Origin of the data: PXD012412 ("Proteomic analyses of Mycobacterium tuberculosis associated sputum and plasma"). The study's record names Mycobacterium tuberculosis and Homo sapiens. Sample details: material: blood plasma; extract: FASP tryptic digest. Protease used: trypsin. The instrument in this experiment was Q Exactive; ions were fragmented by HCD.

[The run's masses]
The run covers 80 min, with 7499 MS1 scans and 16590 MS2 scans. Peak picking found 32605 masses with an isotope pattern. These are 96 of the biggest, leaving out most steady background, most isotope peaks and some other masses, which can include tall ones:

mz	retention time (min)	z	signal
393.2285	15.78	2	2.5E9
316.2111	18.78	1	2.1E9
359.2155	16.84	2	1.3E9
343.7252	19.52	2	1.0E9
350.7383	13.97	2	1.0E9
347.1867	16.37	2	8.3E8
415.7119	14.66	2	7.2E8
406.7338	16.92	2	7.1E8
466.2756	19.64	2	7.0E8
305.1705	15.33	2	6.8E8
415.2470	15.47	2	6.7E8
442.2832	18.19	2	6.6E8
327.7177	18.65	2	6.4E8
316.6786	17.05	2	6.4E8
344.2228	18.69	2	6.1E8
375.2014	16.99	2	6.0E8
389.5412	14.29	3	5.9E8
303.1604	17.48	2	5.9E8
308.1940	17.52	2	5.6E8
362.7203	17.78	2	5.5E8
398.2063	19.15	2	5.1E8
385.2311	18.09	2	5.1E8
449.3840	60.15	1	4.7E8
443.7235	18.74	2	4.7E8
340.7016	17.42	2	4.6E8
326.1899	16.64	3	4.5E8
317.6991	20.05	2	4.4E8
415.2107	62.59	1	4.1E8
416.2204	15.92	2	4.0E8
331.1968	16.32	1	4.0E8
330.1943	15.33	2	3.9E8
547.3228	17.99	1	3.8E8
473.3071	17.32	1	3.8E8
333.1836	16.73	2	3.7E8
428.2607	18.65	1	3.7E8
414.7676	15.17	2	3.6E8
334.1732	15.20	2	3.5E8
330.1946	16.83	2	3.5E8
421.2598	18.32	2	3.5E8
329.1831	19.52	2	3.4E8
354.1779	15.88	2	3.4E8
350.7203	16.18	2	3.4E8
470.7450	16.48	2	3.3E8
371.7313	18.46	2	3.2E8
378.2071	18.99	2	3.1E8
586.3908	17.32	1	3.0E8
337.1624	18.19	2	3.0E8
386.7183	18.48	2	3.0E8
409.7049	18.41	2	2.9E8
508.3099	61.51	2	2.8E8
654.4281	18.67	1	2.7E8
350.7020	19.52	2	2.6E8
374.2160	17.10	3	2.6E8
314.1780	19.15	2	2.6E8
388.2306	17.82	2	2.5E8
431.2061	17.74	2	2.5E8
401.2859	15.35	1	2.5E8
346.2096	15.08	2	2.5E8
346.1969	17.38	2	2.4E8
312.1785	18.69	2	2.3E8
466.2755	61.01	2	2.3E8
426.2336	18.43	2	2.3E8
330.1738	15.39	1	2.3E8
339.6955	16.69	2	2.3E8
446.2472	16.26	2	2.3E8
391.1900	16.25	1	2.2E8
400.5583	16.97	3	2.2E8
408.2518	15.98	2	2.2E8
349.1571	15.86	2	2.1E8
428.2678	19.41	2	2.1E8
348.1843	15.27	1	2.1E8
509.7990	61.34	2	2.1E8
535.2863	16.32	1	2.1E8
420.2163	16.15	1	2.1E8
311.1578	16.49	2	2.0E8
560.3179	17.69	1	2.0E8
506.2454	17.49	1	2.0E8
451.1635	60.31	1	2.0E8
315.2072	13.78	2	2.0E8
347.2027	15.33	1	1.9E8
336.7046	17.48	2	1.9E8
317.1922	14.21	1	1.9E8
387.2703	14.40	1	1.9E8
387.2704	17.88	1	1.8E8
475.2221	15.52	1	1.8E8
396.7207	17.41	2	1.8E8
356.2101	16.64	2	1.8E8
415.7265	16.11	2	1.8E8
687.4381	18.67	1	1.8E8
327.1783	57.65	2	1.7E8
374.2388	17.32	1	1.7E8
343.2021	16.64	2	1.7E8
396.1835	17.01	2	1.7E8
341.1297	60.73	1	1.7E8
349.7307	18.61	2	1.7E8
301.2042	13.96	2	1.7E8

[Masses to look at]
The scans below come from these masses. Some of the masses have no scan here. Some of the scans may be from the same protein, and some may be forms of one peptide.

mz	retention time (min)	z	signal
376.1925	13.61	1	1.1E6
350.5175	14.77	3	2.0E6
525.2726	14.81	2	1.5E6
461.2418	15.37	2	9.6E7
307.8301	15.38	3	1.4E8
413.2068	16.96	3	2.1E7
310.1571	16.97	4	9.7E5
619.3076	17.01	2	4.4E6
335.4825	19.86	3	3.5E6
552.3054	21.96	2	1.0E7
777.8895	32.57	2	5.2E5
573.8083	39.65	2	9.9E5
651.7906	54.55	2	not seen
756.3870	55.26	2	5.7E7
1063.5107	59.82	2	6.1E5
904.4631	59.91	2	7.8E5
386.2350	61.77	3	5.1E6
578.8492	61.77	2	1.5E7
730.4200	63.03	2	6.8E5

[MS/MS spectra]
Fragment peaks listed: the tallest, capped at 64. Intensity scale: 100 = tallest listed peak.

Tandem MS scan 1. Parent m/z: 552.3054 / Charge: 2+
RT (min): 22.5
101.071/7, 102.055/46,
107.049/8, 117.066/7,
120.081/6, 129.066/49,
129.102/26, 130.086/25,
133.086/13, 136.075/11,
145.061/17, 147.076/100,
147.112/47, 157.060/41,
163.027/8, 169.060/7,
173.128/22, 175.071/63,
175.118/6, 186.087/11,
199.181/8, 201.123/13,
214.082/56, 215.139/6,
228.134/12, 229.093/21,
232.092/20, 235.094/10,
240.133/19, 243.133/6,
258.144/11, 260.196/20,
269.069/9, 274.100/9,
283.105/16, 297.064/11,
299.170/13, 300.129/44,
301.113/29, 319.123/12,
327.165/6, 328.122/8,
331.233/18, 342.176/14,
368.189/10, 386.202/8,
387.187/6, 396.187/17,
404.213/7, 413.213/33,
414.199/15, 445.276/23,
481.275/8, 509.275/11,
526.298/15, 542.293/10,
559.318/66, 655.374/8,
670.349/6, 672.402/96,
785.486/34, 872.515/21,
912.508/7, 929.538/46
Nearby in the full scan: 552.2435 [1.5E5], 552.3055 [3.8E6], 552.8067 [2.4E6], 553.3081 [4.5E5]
Possible identities:
- SSGSLLNNAIK	99%
Protein: Alpha-2-macroglobulin (A2M, P01023) (or a close relative)
Peak identities: 147.11 y1 +K, 260.20 y2 +I, 331.23 y3 +A, 445.28 y4 +N, 559.32 y5 +N, 672.40 y6 +L, 785.49 y7 +L, 872.52 y8 +S, 929.54 y9 +G, 175.07 b2 +SS, 232.09 b3 +G, 319.12 b4 +S, 129.10 y1-18, 130.09 y1-17, 542.29 y5-17, 655.37 y6-17, 912.51 y9-17, 157.06 b2-18, 214.08 b3-18, 301.11 b4-18, 414.20 b5-18, 147.08 a2, 117.07 internal SG-28, 145.06 internal SG, 173.13 internal SL-28, 186.09 internal NA, 201.12 internal SL, 228.13 internal LN, 229.09 internal NN, 240.13 internal GSL-18, 258.14 internal GSL, 299.17 internal NAI, 300.13 internal NNA, 342.18 internal LNN, 413.21 internal LNNA

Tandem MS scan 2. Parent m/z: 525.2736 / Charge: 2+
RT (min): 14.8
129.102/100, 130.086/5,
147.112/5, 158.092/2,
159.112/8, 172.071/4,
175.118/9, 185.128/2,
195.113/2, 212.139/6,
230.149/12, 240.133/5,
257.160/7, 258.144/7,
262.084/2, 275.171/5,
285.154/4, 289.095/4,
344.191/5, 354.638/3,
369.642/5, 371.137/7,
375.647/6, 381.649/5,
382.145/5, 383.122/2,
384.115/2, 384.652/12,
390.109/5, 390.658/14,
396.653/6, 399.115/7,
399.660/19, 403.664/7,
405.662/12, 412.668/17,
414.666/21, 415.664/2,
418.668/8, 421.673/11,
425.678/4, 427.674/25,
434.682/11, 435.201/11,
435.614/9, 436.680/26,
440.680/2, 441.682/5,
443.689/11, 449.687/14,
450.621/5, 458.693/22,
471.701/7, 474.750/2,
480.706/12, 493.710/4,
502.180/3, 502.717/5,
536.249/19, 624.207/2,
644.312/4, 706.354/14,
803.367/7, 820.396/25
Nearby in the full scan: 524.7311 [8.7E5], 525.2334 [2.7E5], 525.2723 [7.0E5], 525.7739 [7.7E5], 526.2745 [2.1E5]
Possible identities:
- TKNGITC(cam)QK	99%
Protein: Plasminogen (PLG, P00747)
Peak identities: 147.11 y1 +K, 275.17 y2 +Q, 435.20 y3 +C(cam), 536.25 y4 +T, 706.35 y6 +GI, 820.40 y7 +N, 474.75 y8(2+) +K, 230.15 b2 +TK, 344.19 b3 +N, 129.10 y1-18, 130.09 y1-17, 257.16 y2-18, 258.14 y2-17, 803.37 y7-17, 212.14 b2-18

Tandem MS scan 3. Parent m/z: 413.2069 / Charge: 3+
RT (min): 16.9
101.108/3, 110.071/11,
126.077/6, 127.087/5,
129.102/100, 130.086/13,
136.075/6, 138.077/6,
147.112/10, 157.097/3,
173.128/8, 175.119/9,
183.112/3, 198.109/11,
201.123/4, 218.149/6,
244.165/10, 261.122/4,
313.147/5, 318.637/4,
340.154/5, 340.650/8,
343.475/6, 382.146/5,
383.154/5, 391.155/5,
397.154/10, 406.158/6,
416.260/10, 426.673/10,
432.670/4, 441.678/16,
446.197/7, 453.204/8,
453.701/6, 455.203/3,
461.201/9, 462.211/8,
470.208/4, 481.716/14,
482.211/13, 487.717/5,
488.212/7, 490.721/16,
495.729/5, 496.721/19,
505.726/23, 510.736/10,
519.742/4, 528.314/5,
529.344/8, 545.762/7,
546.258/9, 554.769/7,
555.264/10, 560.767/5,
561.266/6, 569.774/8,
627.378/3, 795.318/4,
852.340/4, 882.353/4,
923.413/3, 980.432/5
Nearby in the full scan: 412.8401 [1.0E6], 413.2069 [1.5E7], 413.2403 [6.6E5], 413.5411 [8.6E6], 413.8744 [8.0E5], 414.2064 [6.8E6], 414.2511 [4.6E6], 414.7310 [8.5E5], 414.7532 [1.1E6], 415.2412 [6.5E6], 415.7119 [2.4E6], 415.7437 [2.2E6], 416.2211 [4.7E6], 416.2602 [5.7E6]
Possible identities:
- VKSPELQAEAK with a calcium ion in place of two protons (+37.947 Da); the site is not settled	90%
Protein: Apolipoprotein A-II (APOA2, P02652)
Peak identities: 147.11 y1 +K, 218.15 y2 +A, 923.41 y8, 462.21 y8(2+), 505.73 y9(2+) +S, 569.77 y10(2+) +K, 510.74 b9(2+), 546.26 b10(2+) +A, 129.10 y1-18, 130.09 y1-17, 201.12 y2-17, 340.15 y6-18(2+), 340.65 y6-17(2+), 453.20 y8-18(2+), 453.70 y8-17(2+), 496.72 y9-18(2+), 560.77 y10-18(2+), 101.11 Imm-K, 561.27 y10-18(2+) isotope

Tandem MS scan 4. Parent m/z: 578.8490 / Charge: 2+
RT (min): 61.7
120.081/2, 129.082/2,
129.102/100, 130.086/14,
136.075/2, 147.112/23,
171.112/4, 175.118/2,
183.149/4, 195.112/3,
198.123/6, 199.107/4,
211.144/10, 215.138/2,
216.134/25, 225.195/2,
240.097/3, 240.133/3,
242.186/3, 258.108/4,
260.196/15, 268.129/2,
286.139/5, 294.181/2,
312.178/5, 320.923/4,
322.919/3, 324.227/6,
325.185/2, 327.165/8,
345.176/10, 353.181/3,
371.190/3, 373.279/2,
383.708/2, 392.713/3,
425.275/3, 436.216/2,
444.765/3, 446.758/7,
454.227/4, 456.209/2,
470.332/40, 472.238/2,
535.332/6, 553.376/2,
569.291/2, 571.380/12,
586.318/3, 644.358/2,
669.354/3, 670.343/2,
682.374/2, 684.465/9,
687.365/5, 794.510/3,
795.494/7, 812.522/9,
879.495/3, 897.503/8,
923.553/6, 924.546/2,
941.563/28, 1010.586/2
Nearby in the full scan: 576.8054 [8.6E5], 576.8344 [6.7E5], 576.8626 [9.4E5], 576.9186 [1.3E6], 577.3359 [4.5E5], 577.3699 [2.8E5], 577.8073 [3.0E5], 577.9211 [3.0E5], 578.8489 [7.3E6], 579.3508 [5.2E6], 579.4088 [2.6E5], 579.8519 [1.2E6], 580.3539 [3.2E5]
Possible identities:
- SKEQLTPLIK	99%
Protein: Apolipoprotein A-II (APOA2, P02652)
Peak identities: 147.11 y1 +K, 260.20 y2 +I, 373.28 y3 +L, 470.33 y4 +P, 571.38 y5 +T, 684.47 y6 +L, 812.52 y7 +Q, 941.56 y8 +E, 535.33 y9(2+) +K, 216.13 b2 +SK, 345.18 b3 +E, 586.32 b5 +QL, 687.37 b6 +T, 392.71 b7(2+) +P, 897.50 b8 +L, 1010.59 b9 +I, 129.10 y1-18, 130.09 y1-17, 242.19 y2-18, 794.51 y7-18, 795.49 y7-17, 923.55 y8-18, 924.55 y8-17, 198.12 b2-18, 199.11 b2-17, 327.17 b3-18, 456.21 b4-17, 569.29 b5-17, 669.35 b6-18, 670.34 b6-17, 383.71 b7-18(2+), 879.50 b8-18, 183.15 internal PL-28, 211.14 internal PL, 215.14 internal LT, 240.10 internal EQ-18, 258.11 internal EQ, 324.23 internal PLI, 353.18 internal EQL-18, 371.19 internal EQL, 425.28 internal LTPL, 472.24 internal EQLT

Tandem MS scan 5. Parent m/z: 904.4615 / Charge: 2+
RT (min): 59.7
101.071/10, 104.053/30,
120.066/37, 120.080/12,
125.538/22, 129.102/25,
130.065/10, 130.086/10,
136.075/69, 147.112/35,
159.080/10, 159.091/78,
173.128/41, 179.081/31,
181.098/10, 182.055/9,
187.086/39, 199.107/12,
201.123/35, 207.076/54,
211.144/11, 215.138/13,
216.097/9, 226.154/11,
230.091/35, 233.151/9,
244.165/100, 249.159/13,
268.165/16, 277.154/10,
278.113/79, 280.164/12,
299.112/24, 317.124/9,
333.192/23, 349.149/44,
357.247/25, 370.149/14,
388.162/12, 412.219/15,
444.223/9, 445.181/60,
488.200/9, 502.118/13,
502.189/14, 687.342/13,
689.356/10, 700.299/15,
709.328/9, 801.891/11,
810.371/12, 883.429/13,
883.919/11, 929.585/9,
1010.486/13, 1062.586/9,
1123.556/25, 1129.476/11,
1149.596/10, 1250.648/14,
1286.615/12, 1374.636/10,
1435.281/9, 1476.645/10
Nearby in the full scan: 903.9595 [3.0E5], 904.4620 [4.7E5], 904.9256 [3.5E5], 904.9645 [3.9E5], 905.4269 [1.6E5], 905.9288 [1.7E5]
Possible identities:
- (carb)-WSAGLTSSQVDLYIPK	90%
Protein: Corticosteroid-binding globulin (SERPINA6, P08185)
Peak identities: 147.11 y1 +K, 244.17 y2 +P, 357.25 y3 +I, 1062.59 y9, 1149.60 y10 +S, 1250.65 y11 +T, 230.09 b1 +(carb)-W, 317.12 b2 +S, 388.16 b3 +A, 445.18 b4 +G, 129.10 y1-18, 130.09 y1-17, 226.15 y2-18, 299.11 b2-18, 370.15 b3-18, 216.10 internal SAG, 101.07 Imm-Q, 136.08 Imm-Y, 159.09 Imm-W

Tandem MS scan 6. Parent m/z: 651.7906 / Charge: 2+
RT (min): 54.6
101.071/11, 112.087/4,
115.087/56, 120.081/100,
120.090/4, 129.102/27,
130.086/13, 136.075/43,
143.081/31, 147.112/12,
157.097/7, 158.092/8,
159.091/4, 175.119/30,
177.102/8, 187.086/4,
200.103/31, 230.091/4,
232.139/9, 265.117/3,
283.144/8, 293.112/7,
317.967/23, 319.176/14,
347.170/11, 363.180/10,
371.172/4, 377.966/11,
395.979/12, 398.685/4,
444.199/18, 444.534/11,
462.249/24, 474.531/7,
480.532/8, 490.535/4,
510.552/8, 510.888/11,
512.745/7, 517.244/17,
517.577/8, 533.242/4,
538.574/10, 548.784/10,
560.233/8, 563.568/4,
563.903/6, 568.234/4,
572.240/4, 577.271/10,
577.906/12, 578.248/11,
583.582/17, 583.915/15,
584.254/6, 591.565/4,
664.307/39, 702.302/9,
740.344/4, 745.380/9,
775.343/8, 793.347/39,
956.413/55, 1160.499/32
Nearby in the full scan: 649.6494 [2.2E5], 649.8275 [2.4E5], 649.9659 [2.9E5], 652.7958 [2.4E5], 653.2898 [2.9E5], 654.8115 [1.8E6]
Possible identities:
- (carb)-VGFYESDVMGR	85%
- other	15%
Protein: Alpha-2-macroglobulin (A2M, P01023)
Peak identities: 175.12 y1 +R, 232.14 y2 +G, 363.18 y3 +M, 462.25 y4 +V, 577.27 y5 +D, 664.31 y6 +S, 793.35 y7 +E, 956.41 y8 +Y, 1160.50 y10 +GF, 143.08 b1 +(carb)-V, 200.10 b2 +G, 347.17 b3 +F, 158.09 y1-17, 775.34 y7-18, 572.24 y10-17(2+), 115.09 a1, 319.18 a3, 265.12 internal YE-28, 293.11 internal YE, 112.09 Imm-R-17, 120.08 Imm-F, 136.08 Imm-Y

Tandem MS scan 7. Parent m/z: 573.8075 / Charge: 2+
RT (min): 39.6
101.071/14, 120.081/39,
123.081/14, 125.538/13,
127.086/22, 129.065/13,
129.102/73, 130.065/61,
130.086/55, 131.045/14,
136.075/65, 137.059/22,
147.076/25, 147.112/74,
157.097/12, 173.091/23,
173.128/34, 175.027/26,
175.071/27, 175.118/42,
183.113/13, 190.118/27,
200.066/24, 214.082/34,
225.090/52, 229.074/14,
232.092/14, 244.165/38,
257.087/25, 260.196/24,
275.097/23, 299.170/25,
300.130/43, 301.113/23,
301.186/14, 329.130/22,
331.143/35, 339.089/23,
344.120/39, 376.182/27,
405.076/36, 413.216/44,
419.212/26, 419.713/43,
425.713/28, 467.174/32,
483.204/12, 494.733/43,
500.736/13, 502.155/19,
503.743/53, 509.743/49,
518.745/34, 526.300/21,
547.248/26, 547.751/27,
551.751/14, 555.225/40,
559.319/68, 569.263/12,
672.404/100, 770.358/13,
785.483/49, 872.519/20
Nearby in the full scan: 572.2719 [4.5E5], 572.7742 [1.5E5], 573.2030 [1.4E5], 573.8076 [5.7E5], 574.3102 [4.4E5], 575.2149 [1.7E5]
Relative to scan 1, the neutral mass is about 43.00 Da heavier. Shared peaks include that scan's y1, y2, y5, y6, y7 and y8. Moved by the same mass: scan 1's b3 to 275.10.
Possible identities:
- (carb)-SSGSLLNNAIK	85%
- other	15%
Protein: Alpha-2-macroglobulin (A2M, P01023) (or a close relative)
Peak identities: 147.11 y1 +K, 260.20 y2 +I, 559.32 y5 +NNA, 672.40 y6 +L, 785.48 y7 +L, 872.52 y8 +S, 131.05 b1 +(carb)-S, 275.10 b3 +SG, 129.10 y1-18, 130.09 y1-17, 200.07 b2-18, 257.09 b3-18, 344.12 b4-18, 214.08 internal SGS-18, 232.09 internal SGS, 299.17 internal NAI, 300.13 internal NNA, 413.22 internal LNNA

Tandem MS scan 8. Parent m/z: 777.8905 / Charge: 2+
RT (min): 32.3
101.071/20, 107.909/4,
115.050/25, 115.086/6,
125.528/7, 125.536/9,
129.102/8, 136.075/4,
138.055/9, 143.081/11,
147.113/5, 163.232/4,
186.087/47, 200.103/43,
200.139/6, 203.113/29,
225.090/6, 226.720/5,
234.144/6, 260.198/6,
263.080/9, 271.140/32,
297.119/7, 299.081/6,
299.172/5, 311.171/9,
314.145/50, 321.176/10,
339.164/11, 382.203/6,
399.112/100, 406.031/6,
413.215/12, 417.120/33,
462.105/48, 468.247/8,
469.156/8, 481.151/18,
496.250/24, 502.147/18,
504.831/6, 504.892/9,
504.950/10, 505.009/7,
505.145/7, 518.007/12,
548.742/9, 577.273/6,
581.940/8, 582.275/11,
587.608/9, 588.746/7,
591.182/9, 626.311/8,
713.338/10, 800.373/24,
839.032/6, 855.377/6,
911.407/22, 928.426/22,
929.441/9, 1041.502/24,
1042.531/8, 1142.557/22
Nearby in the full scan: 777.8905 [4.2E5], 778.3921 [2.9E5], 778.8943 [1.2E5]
Possible identities:
- (carb)-AAQVTIQSSGTFSSK	85%
- other	15%
Protein: Alpha-2-macroglobulin (A2M, P01023)
Peak identities: 147.11 y1 +K, 234.14 y2 +S, 321.18 y3 +S, 468.25 y4 +F, 626.31 y6 +GT, 713.34 y7 +S, 800.37 y8 +S, 928.43 y9 +Q, 1041.50 y10 +I, 1142.56 y11 +T, 115.05 b1 +(carb)-A, 186.09 b2 +A, 314.15 b3 +Q, 413.22 b4 +V, 129.10 y1-18, 911.41 y9-17, 297.12 b3-17, 496.25 b5-18, 299.17 internal AQV, 101.07 Imm-Q

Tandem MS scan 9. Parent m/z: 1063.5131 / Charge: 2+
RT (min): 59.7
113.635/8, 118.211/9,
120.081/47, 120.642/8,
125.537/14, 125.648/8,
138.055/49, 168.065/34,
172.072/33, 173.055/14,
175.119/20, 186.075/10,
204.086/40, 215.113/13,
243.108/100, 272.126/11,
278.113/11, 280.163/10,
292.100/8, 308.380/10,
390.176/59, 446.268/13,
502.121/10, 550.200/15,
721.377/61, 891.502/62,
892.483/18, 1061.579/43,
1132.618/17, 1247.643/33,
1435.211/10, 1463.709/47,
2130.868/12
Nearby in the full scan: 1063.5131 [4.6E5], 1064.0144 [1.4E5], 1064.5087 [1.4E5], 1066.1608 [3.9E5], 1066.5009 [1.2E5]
Possible identities:
- (carb)-AGAFC(cam)LSEDAGLGISSTASLR	90%
Protein: Alpha-2-macroglobulin (A2M, P01023) (or a close relative)
Peak identities: 175.12 y1 +R, 446.27 y4 +ASL, 721.38 y7 +SST, 891.50 y9 +GI, 1061.58 y11 +GL, 1132.62 y12 +A, 1247.64 y13 +D, 1463.71 y15 +SE, 172.07 b2 +(carb)-AG, 243.11 b3 +A, 390.18 b4 +F, 550.20 b5 +C(cam), 215.11 a3, 120.08 Imm-F

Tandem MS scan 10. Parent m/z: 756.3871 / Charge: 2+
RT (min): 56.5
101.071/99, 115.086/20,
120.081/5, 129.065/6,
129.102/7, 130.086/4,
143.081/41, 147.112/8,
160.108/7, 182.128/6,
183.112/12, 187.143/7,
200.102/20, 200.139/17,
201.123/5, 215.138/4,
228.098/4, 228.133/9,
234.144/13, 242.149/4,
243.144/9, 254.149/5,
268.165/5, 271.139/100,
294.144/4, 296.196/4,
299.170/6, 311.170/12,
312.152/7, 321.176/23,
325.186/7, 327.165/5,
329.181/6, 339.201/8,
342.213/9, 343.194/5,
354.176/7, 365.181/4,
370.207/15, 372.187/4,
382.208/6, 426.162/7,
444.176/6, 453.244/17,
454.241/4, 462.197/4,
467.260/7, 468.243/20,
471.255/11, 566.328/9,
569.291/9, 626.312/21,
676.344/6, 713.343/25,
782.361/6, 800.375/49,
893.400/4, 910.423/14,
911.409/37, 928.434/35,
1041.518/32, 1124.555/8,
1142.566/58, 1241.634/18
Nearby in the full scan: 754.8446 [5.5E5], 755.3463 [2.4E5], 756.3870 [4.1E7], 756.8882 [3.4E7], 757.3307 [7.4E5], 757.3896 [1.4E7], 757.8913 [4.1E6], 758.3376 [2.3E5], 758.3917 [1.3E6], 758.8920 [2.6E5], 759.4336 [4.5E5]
Against scan 8, the neutral mass is about 43.01 Da lighter. Recurring here: scan 8's y3, y4, y6, y7, y8, y9, y10 and y11. Moved by the same mass: scan 8's b2 to 143.08, b3 to 271.14, b4 to 370.21.
Possible identities:
- AAQVTIQSSGTFSSK	99%
Protein: Alpha-2-macroglobulin (A2M, P01023)
Peak identities: 147.11 y1 +K, 234.14 y2 +S, 321.18 y3 +S, 468.24 y4 +F, 569.29 y5 +T, 626.31 y6 +G, 713.34 y7 +S, 800.38 y8 +S, 928.43 y9 +Q, 1041.52 y10 +I, 1142.57 y11 +T, 1241.63 y12 +V, 143.08 b2 +AA, 271.14 b3 +Q, 370.21 b4 +V, 471.26 b5 +T, 129.10 y1-18, 130.09 y1-17, 782.36 y8-18, 910.42 y9-18, 911.41 y9-17, 1124.56 y11-18, 676.34 y13-18(2+), 453.24 b5-18, 566.33 b6-18, 115.09 a2, 243.14 a3, 342.21 a4, 183.11 internal VT-18, 187.14 internal TI-28, 200.10 internal AQ, 200.14 internal QV-28, 201.12 internal VT, 215.14 internal TI, 228.13 internal QV, 242.15 internal IQ, 299.17 internal AQV, 311.17 internal QVT-18, 325.19 internal TIQ-18, 329.18 internal QVT, 343.19 internal TIQ, 101.07 Imm-Q, 120.08 Imm-F

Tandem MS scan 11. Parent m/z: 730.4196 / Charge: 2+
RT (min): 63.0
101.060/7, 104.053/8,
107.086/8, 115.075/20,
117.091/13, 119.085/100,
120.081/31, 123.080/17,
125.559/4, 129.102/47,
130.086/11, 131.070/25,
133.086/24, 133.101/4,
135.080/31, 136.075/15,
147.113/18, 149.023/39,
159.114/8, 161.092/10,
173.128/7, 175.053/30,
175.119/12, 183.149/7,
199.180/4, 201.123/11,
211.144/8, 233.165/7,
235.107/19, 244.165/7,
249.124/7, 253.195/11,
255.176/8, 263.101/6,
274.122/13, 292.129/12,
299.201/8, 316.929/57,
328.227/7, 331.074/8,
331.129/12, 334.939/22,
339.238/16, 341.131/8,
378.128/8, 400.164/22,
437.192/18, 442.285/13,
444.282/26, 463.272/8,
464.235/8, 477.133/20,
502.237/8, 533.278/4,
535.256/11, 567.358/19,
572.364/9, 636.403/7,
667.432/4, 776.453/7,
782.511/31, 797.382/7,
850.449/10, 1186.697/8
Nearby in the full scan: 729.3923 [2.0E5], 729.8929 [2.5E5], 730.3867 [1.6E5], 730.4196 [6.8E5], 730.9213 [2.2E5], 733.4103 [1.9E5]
Possible identities:
- (carb)-MVSGFIPLKPTVK	40%
- other	60%
Protein: Alpha-2-macroglobulin (A2M, P01023) (or a close relative), if the peptide is right
Peak identities: 147.11 y1 +K, 444.28 y4 +PTV, 782.51 y7 +PLK, 175.05 b1 +(carb)-M, 274.12 b2 +V, 129.10 y1-18, 130.09 y1-17, 400.16 b4-18, 104.05 Imm-M, 120.08 Imm-F

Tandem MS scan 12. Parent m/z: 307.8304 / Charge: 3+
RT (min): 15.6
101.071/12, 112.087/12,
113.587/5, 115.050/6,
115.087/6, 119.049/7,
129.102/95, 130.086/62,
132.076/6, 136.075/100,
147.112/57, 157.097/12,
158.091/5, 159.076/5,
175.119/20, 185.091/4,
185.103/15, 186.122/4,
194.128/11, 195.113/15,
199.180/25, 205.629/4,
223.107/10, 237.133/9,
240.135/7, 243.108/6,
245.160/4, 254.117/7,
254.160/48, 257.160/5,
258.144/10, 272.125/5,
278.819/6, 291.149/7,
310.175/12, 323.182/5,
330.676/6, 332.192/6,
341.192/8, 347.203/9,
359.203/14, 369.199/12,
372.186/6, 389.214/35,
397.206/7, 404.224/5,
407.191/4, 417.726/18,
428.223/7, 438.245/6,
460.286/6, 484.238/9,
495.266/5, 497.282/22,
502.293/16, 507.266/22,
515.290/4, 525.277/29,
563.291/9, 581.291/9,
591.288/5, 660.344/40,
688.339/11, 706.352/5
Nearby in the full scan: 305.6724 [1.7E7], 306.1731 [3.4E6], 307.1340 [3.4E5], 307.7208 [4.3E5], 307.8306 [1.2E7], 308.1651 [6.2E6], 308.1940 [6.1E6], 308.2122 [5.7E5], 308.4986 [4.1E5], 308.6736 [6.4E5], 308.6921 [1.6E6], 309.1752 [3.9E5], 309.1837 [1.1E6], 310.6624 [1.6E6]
Possible identities:
- SPRPSSYK	99%
Protein: Plasminogen (PLG, P00747)
Peak identities: 147.11 y1 +K, 310.18 y2 +Y, 397.21 y3 +S, 484.24 y4 +S, 581.29 y5 +P, 291.15 y5(2+), 369.20 y6(2+) +R, 417.73 y7(2+) +P, 278.82 y7(3+), 185.09 b2 +SP, 341.19 b3 +R, 438.25 b4 +P, 525.28 b5 +S, 129.10 y1-18, 130.09 y1-17, 323.18 b3-18, 507.27 b5-18, 157.10 a2, 497.28 a5, 254.16 internal PR, 272.13 internal PSS, 428.22 internal RPSS, 688.34 internal PRPSSY, 112.09 Imm-R-17, 136.08 Imm-Y

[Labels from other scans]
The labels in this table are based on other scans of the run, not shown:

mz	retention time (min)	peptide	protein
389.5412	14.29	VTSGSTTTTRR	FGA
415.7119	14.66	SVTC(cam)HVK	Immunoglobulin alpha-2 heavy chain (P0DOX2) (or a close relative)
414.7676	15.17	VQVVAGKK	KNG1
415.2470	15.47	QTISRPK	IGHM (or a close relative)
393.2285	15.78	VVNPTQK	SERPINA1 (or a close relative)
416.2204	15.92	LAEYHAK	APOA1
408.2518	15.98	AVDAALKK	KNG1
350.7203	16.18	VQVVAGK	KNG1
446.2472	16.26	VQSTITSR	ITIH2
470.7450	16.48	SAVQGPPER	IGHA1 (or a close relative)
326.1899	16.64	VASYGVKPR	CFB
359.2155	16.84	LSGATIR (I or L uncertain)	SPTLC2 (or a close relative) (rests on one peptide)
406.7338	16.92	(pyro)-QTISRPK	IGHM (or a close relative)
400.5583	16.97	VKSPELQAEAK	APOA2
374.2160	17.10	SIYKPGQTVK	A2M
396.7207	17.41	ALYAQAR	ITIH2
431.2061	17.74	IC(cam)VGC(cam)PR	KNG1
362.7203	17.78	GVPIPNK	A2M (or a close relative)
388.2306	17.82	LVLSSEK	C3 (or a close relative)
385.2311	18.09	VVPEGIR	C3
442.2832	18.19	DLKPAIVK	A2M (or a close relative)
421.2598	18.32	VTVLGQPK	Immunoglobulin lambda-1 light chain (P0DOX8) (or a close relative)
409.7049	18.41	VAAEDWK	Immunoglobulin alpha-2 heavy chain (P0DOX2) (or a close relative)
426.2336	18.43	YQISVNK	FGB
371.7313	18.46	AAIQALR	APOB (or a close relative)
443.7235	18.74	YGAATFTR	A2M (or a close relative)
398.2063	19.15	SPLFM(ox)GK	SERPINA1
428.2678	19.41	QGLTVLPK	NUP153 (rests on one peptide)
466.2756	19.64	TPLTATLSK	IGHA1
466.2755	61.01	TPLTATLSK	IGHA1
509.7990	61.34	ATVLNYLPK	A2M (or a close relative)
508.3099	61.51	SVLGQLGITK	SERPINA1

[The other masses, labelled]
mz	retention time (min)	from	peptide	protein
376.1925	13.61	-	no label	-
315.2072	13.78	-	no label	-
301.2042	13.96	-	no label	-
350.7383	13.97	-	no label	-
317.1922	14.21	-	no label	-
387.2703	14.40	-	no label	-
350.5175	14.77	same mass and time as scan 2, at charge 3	TKNGITC(cam)QK	PLG
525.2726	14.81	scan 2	TKNGITC(cam)QK	PLG
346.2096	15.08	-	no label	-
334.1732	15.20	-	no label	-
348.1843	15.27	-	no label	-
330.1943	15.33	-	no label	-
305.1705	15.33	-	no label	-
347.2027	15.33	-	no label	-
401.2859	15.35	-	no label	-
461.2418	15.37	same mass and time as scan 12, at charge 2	SPRPSSYK	PLG
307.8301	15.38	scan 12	SPRPSSYK	PLG
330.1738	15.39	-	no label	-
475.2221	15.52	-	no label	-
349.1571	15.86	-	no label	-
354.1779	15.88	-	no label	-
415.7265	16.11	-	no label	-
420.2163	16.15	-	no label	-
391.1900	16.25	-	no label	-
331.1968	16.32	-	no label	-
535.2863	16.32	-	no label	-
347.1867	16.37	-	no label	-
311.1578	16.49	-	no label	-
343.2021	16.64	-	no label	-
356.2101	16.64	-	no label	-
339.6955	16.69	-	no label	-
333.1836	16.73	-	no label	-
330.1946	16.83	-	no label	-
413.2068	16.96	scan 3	VKSPELQAEAK, carrying a calcium ion in place of two protons (+37.947 Da) at an undetermined site	APOA2
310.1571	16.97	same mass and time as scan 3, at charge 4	VKSPELQAEAK with a calcium ion in place of two protons (+37.947 Da); the site is not settled	APOA2
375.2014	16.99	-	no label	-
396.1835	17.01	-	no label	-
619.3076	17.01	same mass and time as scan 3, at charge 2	VKSPELQAEAK and a calcium ion in place of two protons (+37.947 Da), position not fixed by the fragments	APOA2
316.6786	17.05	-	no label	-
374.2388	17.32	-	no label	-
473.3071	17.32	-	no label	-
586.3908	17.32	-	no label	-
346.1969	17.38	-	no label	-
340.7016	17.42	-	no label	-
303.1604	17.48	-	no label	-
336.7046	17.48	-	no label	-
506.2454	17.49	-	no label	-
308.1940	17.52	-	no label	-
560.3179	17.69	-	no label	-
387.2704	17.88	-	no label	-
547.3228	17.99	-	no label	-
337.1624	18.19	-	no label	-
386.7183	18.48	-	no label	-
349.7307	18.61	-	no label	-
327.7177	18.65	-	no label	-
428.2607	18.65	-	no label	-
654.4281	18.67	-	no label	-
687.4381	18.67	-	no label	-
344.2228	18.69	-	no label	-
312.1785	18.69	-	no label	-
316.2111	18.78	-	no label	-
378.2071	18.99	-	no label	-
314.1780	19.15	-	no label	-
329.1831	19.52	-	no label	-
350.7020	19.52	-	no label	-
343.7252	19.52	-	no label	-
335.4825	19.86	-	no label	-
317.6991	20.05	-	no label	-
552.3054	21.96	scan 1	SSGSLLNNAIK	A2M (or a close relative)
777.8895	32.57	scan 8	(carb)-AAQVTIQSSGTFSSK	A2M
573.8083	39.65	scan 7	(carb)-SSGSLLNNAIK	A2M (or a close relative)
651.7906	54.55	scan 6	(carb)-VGFYESDVMGR	A2M
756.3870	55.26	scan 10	AAQVTIQSSGTFSSK	A2M
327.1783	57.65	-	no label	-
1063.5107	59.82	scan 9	(carb)-AGAFC(cam)LSEDAGLGISSTASLR	A2M (or a close relative)
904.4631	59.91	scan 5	(carb)-WSAGLTSSQVDLYIPK	SERPINA6
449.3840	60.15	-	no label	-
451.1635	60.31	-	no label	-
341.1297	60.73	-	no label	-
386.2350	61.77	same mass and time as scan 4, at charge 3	SKEQLTPLIK	APOA2
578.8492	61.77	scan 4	SKEQLTPLIK	APOA2
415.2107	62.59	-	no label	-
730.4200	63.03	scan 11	(carb)-MVSGFIPLKPTVK (only a guess)	A2M (or a close relative), if the peptide is right

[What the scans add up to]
- Scans 1, 6, 7, 8, 9 and 10: 4 peptides of Alpha-2-macroglobulin (A2M, P01023). These scans cover residues 705-715, 767-787, 1082-1092 and 1275-1289 of its 1474 residues. 2 of the peptides could also come from a close relative. Scan 11 may belong here too.
- Scans 2 and 12: 2 peptides of Plasminogen (PLG, P00747). These scans cover residues 118-126 and 627-634 of its 810 residues.
- Scans 3 and 4: 2 peptides of Apolipoprotein A-II (APOA2, P02652). These scans cover residues 52-62 and 68-77 of its 100 residues.